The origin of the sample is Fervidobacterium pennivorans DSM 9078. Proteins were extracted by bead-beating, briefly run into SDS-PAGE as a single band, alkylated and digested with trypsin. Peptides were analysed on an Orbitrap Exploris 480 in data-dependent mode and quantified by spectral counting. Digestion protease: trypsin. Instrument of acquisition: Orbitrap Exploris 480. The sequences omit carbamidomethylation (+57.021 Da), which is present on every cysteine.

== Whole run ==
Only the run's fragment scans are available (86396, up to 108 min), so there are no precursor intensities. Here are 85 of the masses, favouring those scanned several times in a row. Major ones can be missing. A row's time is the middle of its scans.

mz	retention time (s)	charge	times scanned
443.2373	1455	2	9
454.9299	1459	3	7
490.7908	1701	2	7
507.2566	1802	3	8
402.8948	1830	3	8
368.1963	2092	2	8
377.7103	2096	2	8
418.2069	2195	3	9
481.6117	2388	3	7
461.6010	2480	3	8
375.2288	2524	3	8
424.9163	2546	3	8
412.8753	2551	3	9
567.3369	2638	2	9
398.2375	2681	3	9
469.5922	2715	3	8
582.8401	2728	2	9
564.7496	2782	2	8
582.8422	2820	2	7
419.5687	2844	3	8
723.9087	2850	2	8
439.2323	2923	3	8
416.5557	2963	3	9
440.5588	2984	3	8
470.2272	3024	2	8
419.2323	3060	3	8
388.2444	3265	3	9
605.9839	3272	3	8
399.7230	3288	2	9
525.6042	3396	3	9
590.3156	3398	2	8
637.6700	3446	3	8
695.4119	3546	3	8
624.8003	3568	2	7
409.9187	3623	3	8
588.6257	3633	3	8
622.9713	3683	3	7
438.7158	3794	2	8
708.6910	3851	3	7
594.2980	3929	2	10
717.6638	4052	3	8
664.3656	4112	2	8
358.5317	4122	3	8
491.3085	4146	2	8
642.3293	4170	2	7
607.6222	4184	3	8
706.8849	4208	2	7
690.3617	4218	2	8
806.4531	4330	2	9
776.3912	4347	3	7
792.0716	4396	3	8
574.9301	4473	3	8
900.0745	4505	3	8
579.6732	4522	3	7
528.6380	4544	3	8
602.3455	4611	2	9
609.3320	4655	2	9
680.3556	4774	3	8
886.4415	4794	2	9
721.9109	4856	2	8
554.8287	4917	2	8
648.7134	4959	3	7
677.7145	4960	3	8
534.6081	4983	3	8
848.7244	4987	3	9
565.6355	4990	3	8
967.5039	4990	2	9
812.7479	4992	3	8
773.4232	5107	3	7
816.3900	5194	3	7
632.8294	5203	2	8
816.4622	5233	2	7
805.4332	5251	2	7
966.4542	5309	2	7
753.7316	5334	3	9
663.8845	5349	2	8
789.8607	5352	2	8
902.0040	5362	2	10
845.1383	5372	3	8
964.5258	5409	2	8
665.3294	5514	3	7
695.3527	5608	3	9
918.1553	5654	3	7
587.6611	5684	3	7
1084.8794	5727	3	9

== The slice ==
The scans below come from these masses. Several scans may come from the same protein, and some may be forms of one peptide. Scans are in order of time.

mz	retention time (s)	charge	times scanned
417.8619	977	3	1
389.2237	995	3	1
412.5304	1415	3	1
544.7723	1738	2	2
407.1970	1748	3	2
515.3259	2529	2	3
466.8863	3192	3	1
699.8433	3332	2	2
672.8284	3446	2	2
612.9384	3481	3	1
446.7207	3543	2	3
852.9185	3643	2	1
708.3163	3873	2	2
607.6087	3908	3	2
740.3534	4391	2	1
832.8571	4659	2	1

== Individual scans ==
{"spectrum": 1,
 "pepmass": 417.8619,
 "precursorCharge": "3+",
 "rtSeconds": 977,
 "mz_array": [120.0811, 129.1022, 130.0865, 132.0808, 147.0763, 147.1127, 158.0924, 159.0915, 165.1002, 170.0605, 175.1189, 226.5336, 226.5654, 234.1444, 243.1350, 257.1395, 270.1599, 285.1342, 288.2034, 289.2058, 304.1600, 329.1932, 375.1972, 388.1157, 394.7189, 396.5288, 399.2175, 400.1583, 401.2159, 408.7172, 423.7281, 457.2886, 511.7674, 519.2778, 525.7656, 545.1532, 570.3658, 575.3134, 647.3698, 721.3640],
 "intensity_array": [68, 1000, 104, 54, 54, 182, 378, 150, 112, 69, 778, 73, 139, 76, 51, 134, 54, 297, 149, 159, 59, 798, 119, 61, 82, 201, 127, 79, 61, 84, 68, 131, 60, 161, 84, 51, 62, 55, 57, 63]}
Putative peptide: M(ox)EEM(ox)ELKPGR (almost certain)
Source protein: Polyamine aminopropyltransferase (speE, H9UE58)
Peak annotations: {"175.1189": "y1", "329.1932": "y3", "165.1002": "y3^2", "457.2886": "y4", "423.7281": "y7^2", "158.0924": "y1-NH3", "388.1157": "b3-H2O", "396.5288": "prec-CH4SO^3"}

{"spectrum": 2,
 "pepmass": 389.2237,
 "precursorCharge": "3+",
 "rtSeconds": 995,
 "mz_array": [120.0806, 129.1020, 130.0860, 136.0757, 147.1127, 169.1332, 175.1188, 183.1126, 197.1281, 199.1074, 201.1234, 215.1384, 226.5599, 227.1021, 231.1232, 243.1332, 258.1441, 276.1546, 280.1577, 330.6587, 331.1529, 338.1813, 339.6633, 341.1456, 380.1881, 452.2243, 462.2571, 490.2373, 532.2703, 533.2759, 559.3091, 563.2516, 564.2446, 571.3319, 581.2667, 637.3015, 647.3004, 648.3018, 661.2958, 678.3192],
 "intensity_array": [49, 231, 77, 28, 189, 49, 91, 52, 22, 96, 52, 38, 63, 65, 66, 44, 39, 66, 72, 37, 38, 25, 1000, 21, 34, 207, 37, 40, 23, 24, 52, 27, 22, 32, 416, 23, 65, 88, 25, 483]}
Putative peptide: EVLKHPSVEK (highly likely)
Source protein: Polyamine aminopropyltransferase (speE, H9UE58)
Peak annotations: {"147.1127": "y1", "276.1546": "y2", "462.2571": "y4", "559.3091": "y5", "280.1577": "y5^2", "129.1020": "y1-H2O", "130.0860": "y1-NH3", "258.1441": "y2-H2O", "201.1234": "a2"}

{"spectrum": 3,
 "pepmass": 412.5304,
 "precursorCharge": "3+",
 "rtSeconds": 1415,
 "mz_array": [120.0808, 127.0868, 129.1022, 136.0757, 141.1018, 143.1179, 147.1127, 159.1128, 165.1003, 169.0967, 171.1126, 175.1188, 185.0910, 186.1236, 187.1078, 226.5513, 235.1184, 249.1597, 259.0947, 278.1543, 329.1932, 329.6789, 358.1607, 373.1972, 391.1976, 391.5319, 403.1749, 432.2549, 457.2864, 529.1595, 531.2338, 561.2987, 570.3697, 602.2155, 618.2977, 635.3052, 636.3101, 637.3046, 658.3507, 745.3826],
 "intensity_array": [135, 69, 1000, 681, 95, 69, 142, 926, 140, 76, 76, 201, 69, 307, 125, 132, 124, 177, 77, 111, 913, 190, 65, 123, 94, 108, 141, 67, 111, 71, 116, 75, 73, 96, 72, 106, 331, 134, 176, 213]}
Compared with scan 1, this peptide measures about 15.99 Da lighter. Recurring here: that scan's y1, y3, y3^2 and y4.
Putative peptide: MEEM(ox)ELKPGR (more likely than not); alternatively M(ox)EEMELKPGR (less likely)
Same sequence; the site is what is uncertain.
Source protein: Polyamine aminopropyltransferase (speE, H9UE58)
Peak annotations, assuming the first: {"175.1188": "y1", "329.1932": "y3", "165.1003": "y3^2", "457.2864": "y4", "570.3697": "y5", "531.2338": "b9^2", "602.2155": "b5-CH4SO", "391.1976": "prec-CH4SO^3", "391.5319": "prec-CH4SO^3 13C"}
Probable co-eluting peptide: NVYLSPEERK, charge 3, m/z 412.22; its peaks: y1 147.1127, y3 432.2549, y4 561.2987, y5 658.3507, y6 745.3826

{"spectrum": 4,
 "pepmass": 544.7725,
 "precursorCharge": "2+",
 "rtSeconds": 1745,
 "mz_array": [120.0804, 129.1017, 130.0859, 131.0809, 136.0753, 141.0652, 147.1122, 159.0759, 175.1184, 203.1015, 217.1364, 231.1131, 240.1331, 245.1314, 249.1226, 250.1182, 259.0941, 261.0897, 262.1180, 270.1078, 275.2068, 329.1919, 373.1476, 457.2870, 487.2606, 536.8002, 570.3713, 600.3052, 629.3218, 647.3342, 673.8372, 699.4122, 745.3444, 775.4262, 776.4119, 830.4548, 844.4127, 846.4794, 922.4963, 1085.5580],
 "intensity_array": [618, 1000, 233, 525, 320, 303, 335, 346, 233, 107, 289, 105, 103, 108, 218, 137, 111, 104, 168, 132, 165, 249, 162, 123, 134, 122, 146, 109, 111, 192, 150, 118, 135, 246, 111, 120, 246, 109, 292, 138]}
Relative to scan 1, the neutral mass is about 163.03 Da lighter. Recurring here: scan 1's y1, y3 and y4.
Putative peptide: EEMELKPGR (highly likely)
Source protein: Polyamine aminopropyltransferase (speE, H9UE58)
Peak annotations: {"175.1184": "y1", "329.1919": "y3", "457.2870": "y4", "570.3713": "y5", "699.4122": "y6", "830.4548": "y7", "259.0941": "b2"}
Probable co-eluting peptide: GTEFNYFKENEKK, charge 3, m/z 545.26; its peaks: y1 147.1122, b2 159.0759, y2 275.2068, y5 647.3342, y6 775.4262, y7 922.4963, y8 1085.5580

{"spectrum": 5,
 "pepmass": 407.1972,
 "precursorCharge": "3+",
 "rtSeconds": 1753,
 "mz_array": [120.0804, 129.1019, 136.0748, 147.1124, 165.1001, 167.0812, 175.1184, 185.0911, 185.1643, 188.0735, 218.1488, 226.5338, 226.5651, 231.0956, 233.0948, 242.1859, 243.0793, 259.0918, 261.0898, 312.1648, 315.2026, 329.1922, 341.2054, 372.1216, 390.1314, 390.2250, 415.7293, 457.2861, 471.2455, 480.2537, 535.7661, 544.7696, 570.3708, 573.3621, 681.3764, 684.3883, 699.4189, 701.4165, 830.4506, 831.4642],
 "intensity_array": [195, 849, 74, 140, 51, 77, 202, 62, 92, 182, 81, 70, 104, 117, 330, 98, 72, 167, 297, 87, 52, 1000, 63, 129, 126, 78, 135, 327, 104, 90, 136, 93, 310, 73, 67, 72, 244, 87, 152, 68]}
Against scan 1, this peptide measures about 31.99 Da lighter. Recurring here: scan 1's y1, y3, y3^2 and y4.
Putative peptide: MEEMELKPGR (almost certain)
Source protein: Polyamine aminopropyltransferase (speE, H9UE58)
Peak annotations: {"175.1184": "y1", "329.1922": "y3", "165.1001": "y3^2", "457.2861": "y4", "570.3708": "y5", "699.4189": "y6", "830.4506": "y7", "415.7293": "y7^2", "480.2537": "y8^2", "544.7696": "y9^2", "261.0898": "b2", "390.1314": "b3", "312.1648": "y3-NH3", "341.2054": "y6-H2O^2", "471.2455": "y8-H2O^2", "535.7661": "y9-H2O^2", "243.0793": "b2-H2O", "372.1216": "b3-H2O", "233.0948": "a2", "231.0956": "internal EE-CO", "242.1859": "internal LK", "259.0918": "internal EE"}

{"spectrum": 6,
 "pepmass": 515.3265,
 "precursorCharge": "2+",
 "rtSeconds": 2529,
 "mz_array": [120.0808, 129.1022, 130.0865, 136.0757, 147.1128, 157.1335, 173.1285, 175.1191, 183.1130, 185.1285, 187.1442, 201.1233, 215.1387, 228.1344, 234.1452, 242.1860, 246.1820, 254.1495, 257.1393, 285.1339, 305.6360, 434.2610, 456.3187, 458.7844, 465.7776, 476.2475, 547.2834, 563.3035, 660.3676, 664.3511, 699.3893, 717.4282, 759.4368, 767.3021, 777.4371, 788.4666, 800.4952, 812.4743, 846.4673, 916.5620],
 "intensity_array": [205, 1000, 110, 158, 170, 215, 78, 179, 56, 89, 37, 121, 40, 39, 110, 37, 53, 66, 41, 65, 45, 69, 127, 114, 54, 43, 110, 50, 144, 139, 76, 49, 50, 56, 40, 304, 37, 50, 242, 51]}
Putative peptide: IKANFPLVK (almost certain)
Source protein: Polyamine aminopropyltransferase (speE, H9UE58)
Peak annotations: {"147.1128": "y1", "246.1820": "y2", "456.3187": "y4", "717.4282": "y6", "788.4666": "y7", "916.5620": "y8", "458.7844": "y8^2", "242.1860": "b2", "129.1022": "y1-H2O", "130.0865": "y1-NH3", "120.0808": "F immonium"}
Probable co-eluting peptide: CKDYAELTESISK, charge 3, m/z 515.25; its peaks: y2 234.1452, y4 434.2610, y5 563.3035, y6 664.3511, b6 767.3021, y7 777.4371

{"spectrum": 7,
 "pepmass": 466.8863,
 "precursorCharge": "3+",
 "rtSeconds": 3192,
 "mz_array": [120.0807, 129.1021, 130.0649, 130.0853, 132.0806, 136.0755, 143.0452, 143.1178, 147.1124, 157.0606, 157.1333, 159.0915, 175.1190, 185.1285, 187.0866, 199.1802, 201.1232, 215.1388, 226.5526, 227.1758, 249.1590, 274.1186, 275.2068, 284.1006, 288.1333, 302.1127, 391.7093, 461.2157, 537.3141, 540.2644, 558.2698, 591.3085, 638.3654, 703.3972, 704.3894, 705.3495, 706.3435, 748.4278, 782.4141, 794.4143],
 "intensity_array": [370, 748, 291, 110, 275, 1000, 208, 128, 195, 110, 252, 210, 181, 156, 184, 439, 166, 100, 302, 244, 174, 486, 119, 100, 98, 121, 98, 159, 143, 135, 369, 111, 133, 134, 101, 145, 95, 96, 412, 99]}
Putative peptide: DWEWGSTAYKR (almost certain)
Source protein: Polyamine aminopropyltransferase (speE, H9UE58)
Peak annotations: {"175.1190": "y1", "537.3141": "y4", "638.3654": "y5", "782.4141": "y7", "391.7093": "y7^2", "302.1127": "b2", "540.2644": "y9-H2O^2", "284.1006": "b2-H2O", "274.1186": "a2", "461.2157": "prec-NH3^3", "136.0755": "Y immonium", "159.0915": "W immonium"}

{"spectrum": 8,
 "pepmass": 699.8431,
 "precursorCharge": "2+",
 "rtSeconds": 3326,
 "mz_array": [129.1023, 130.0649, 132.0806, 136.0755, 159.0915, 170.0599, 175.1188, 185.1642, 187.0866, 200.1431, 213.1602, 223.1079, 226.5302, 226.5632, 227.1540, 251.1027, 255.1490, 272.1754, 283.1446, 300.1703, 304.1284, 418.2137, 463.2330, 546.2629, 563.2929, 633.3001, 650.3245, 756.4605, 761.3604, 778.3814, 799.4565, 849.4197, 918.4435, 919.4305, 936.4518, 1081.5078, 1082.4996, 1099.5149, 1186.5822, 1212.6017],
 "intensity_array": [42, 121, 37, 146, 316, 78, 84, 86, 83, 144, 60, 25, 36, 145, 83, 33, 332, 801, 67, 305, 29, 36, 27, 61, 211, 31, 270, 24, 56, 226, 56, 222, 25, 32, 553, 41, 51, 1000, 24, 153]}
Putative peptide: WLYSAQSPYQR (almost certain)
Source protein: Polyamine aminopropyltransferase (speE, H9UE58)
Peak annotations: {"175.1188": "y1", "563.2929": "y4", "650.3245": "y5", "778.3814": "y6", "849.4197": "y7", "936.4518": "y8", "1099.5149": "y9", "1212.6017": "y10", "300.1703": "b2", "463.2330": "b3", "546.2629": "y4-NH3", "633.3001": "y5-NH3", "761.3604": "y6-NH3", "918.4435": "y8-H2O", "919.4305": "y8-NH3", "1081.5078": "y9-H2O", "272.1754": "a2", "223.1079": "internal YS-CO", "251.1027": "internal YS", "136.0755": "Y immonium", "159.0915": "W immonium"}

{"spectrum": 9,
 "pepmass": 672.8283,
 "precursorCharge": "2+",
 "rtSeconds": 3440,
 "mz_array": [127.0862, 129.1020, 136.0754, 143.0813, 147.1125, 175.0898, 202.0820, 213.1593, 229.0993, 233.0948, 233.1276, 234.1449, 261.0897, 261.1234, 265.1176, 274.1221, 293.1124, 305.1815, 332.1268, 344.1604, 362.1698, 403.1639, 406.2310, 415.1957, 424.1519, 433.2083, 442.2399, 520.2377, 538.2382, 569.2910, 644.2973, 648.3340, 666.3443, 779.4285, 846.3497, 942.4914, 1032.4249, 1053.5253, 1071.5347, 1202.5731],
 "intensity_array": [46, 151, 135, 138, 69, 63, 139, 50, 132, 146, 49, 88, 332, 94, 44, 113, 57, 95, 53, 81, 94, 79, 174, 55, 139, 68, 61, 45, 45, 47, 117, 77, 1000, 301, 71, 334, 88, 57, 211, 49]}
Putative peptide: AAMEYLPYTASK (almost certain)
Source protein: Polyamine aminopropyltransferase (speE, H9UE58)
Peak annotations: {"147.1125": "y1", "234.1449": "y2", "305.1815": "y3", "406.2310": "y4", "569.2910": "y5", "666.3443": "y6", "779.4285": "y7", "942.4914": "y8", "1071.5347": "y9", "1202.5731": "y10", "143.0813": "b2", "274.1221": "b3", "403.1639": "b4", "129.1020": "y1-H2O", "648.3340": "y6-H2O", "1053.5253": "y9-H2O", "233.0948": "internal ME-CO", "233.1276": "internal PY-CO", "261.0897": "internal ME", "261.1234": "internal PY", "265.1176": "internal YT", "293.1124": "internal EY", "332.1268": "internal AME", "344.1604": "internal PYT-H2O", "362.1698": "internal PYT", "424.1519": "internal MEY", "433.2083": "internal PYTA", "520.2377": "internal PYTAS", "136.0754": "Y immonium"}

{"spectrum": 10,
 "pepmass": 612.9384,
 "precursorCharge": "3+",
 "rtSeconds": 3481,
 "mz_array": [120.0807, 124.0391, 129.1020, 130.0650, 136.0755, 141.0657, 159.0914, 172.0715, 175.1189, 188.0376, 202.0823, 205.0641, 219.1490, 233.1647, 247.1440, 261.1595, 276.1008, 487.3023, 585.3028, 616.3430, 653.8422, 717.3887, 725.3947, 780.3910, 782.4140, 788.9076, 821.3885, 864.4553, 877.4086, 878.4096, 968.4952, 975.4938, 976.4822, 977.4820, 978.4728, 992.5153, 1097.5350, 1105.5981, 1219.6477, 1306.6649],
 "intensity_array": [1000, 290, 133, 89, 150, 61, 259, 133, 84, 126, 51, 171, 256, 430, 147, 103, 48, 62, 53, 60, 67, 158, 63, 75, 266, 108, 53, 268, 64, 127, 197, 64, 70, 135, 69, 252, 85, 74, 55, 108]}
Putative peptide: GM(ox)AYDWEWGSTAYKR (almost certain)
Source protein: Polyamine aminopropyltransferase (speE, H9UE58)
Peak annotations: {"175.1189": "y1", "725.3947": "y6", "782.4140": "y7", "968.4952": "y8", "1097.5350": "y9", "205.0641": "b2", "276.1008": "b3", "141.0657": "b2-CH4SO", "136.0755": "Y immonium", "159.0914": "W immonium"}

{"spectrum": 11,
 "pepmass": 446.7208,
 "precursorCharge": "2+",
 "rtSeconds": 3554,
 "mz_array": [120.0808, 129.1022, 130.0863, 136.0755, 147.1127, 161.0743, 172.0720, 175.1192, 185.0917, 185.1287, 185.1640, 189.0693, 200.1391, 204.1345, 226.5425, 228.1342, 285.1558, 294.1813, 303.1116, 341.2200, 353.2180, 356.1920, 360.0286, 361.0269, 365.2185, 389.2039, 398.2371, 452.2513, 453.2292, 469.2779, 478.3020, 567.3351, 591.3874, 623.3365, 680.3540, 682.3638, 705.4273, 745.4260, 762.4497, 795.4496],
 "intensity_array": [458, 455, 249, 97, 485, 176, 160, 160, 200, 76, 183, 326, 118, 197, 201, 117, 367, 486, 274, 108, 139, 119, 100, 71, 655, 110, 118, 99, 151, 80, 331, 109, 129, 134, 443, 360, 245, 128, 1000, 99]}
Putative peptide: DPGGLFMR (almost certain)
Source protein: Polyamine aminopropyltransferase (speE, H9UE58)
Peak annotations: {"175.1192": "y1", "453.2292": "y3", "623.3365": "y5", "680.3540": "y6", "389.2039": "y7^2", "185.0917": "a2", "120.0808": "F immonium"}
Probable co-eluting peptide: MGNLIAFK, charge 2, m/z 447.25; its peaks: y1 147.1127, b2 189.0693, y2 294.1813, b3 303.1116, y3 365.2185, y4 478.3020, y5 591.3874, y6 705.4273, y7 762.4497

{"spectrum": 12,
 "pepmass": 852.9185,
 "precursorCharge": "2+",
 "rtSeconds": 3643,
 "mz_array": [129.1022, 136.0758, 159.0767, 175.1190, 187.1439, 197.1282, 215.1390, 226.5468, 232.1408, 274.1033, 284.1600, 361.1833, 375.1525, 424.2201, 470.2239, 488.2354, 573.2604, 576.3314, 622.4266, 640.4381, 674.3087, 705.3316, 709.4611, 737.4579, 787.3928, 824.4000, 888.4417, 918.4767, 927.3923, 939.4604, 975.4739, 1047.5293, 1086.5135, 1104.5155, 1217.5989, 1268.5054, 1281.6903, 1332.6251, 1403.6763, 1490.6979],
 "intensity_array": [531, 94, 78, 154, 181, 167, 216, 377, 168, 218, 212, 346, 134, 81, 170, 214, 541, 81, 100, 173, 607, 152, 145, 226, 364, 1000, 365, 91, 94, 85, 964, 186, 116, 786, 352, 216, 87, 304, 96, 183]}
Putative peptide: unassigned

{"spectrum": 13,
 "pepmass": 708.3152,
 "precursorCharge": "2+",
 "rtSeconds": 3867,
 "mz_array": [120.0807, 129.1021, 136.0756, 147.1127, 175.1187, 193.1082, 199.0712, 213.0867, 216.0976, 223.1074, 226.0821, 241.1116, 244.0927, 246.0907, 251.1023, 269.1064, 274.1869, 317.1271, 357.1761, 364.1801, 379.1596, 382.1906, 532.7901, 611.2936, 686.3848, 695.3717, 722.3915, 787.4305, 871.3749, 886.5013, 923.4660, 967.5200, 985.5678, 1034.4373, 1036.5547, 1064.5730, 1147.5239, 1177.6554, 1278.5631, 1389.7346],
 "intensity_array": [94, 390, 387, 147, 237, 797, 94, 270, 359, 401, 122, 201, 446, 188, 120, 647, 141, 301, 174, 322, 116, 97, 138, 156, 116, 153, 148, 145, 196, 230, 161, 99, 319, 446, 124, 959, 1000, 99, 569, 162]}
Putative peptide: HMLYMEWYSR (almost certain)
Source protein: Polyamine aminopropyltransferase (speE, H9UE58)
Peak annotations: {"175.1187": "y1", "611.2936": "y4", "871.3749": "y6", "1034.4373": "y7", "1147.5239": "y8", "1278.5631": "y9", "269.1064": "b2", "382.1906": "b3", "364.1801": "b3-H2O", "241.1116": "a2", "136.0756": "Y immonium"}
Probable co-eluting peptide: SYQLNSPMYALK, charge 2, m/z 707.85; its peaks: y1 147.1127, b2 251.1023, b3 379.1596, y6 722.3915, y8 923.4660, y9 1036.5547

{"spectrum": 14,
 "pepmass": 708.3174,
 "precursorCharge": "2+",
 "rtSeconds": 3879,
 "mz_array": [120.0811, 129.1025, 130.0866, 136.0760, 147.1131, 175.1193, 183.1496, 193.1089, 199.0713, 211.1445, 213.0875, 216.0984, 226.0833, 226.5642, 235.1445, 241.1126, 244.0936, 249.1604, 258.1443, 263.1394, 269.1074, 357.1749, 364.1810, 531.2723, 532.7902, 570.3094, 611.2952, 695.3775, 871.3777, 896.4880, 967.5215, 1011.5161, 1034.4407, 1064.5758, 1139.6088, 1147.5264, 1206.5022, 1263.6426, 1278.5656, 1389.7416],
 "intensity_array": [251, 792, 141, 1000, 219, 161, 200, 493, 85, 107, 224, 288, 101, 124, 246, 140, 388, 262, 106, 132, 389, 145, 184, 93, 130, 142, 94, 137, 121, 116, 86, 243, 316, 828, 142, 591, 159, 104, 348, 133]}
The same precursor as scan 13 and at about the same time. Shared peaks include scan 13's b2, y1, y4, y6, y7, y8 and y9.
Putative peptide: HMLYMEWYSR (almost certain)
Source protein: Polyamine aminopropyltransferase (speE, H9UE58)
Peak annotations: {"175.1193": "y1", "611.2952": "y4", "871.3777": "y6", "1034.4407": "y7", "1147.5264": "y8", "1278.5656": "y9", "269.1074": "b2", "364.1810": "b3-H2O", "241.1126": "a2", "136.0760": "Y immonium"}

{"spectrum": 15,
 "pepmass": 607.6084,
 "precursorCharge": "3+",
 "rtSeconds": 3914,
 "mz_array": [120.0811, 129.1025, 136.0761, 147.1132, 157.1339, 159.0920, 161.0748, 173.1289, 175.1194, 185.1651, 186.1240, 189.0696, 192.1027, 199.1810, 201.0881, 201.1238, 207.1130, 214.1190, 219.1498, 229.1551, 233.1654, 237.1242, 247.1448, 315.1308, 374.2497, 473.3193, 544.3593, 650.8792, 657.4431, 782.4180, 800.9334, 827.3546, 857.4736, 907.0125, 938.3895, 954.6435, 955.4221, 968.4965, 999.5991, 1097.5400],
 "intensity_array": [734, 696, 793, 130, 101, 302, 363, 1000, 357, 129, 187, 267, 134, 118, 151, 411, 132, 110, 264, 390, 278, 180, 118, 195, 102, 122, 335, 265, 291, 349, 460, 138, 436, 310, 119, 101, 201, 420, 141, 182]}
Against scan 10, the neutral mass is about 15.99 Da lighter. Shared peaks include that scan's y1, y7, y8 and y9. Moved by the same mass: that scan's b2 to 189.0696.
Putative peptide: GMAYDWEWGSTAYKR (more likely than not)
Source protein: Polyamine aminopropyltransferase (speE, H9UE58), if the peptide is right
Peak annotations: {"175.1194": "y1", "782.4180": "y7", "968.4965": "y8", "1097.5400": "y9", "189.0696": "b2", "161.0748": "a2", "136.0761": "Y immonium", "159.0920": "W immonium"}

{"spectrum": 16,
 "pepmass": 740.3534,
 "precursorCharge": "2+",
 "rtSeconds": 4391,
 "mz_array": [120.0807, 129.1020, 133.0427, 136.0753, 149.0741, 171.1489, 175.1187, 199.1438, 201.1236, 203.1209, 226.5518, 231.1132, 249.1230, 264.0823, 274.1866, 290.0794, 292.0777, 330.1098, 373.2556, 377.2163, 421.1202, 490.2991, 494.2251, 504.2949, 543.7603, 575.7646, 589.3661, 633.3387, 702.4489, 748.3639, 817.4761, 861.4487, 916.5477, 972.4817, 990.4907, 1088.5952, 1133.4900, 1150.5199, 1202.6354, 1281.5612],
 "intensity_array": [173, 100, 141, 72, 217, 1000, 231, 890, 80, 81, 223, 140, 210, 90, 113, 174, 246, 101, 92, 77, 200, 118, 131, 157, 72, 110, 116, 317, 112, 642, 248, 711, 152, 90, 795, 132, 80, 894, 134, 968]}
Putative peptide: VVMCEIDEMVVR (almost certain)
Source protein: Polyamine aminopropyltransferase (speE, H9UE58)
Peak annotations: {"175.1187": "y1", "274.1866": "y2", "373.2556": "y3", "504.2949": "y4", "633.3387": "y5", "748.3639": "y6", "861.4487": "y7", "990.4907": "y8", "1150.5199": "y9", "575.7646": "y9^2", "1281.5612": "y10", "199.1438": "b2", "972.4817": "y8-H2O", "1133.4900": "y9-NH3", "171.1489": "a2", "264.0823": "internal MC-CO", "290.0794": "internal CE", "292.0777": "internal MC", "421.1202": "internal MCE", "133.0427": "C(cam) immonium"}

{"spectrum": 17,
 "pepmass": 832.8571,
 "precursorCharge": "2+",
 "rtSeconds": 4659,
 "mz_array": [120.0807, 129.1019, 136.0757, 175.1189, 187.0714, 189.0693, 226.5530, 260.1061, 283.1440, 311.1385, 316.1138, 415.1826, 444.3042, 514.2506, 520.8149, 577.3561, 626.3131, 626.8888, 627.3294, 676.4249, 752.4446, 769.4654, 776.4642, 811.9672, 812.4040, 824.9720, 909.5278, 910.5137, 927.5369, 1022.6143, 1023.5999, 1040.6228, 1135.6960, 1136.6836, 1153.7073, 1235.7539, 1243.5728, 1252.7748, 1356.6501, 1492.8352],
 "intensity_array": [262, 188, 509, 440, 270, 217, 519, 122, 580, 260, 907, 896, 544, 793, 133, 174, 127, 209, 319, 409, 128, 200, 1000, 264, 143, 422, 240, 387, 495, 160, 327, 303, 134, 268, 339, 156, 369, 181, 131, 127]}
Putative peptide: GMAYDWEWGSTAYK (more likely than not)
Source protein: Polyamine aminopropyltransferase (speE, H9UE58), if the peptide is right
Peak annotations: {"626.3131": "y6", "812.4040": "y7", "189.0693": "b2", "260.1061": "b3", "129.1019": "y1-H2O", "136.0757": "Y immonium"}

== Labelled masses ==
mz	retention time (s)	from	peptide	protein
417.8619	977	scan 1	M(ox)EEM(ox)ELKPGR	speE
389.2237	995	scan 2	EVLKHPSVEK	speE
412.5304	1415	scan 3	MEEM(ox)ELKPGR (site uncertain)	speE
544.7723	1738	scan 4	EEMELKPGR	speE
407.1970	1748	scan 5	MEEMELKPGR	speE
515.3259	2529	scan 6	IKANFPLVK	speE
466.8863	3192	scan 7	DWEWGSTAYKR	speE
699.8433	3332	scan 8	WLYSAQSPYQR	speE
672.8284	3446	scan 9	AAMEYLPYTASK	speE
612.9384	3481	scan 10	GM(ox)AYDWEWGSTAYKR	speE
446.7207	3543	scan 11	DPGGLFMR	speE
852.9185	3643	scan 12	no label	-
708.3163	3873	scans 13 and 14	HMLYMEWYSR	speE
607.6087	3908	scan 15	GMAYDWEWGSTAYKR (uncertain)	speE, if the peptide is right
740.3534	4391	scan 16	VVMCEIDEMVVR	speE
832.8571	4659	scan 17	GMAYDWEWGSTAYK (uncertain)	speE, if the peptide is right

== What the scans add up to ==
- Scans 1, 2, 3, 4, 5, 6, 7, 8, 9, 10, 11, 13, 14 and 16: 11 peptides of Polyamine aminopropyltransferase (speE, H9UE58). These scans cover residues 1-28, 32-42, 102-135 and 202-225 of its 292 residues. Scans 15 and 17 may belong here too.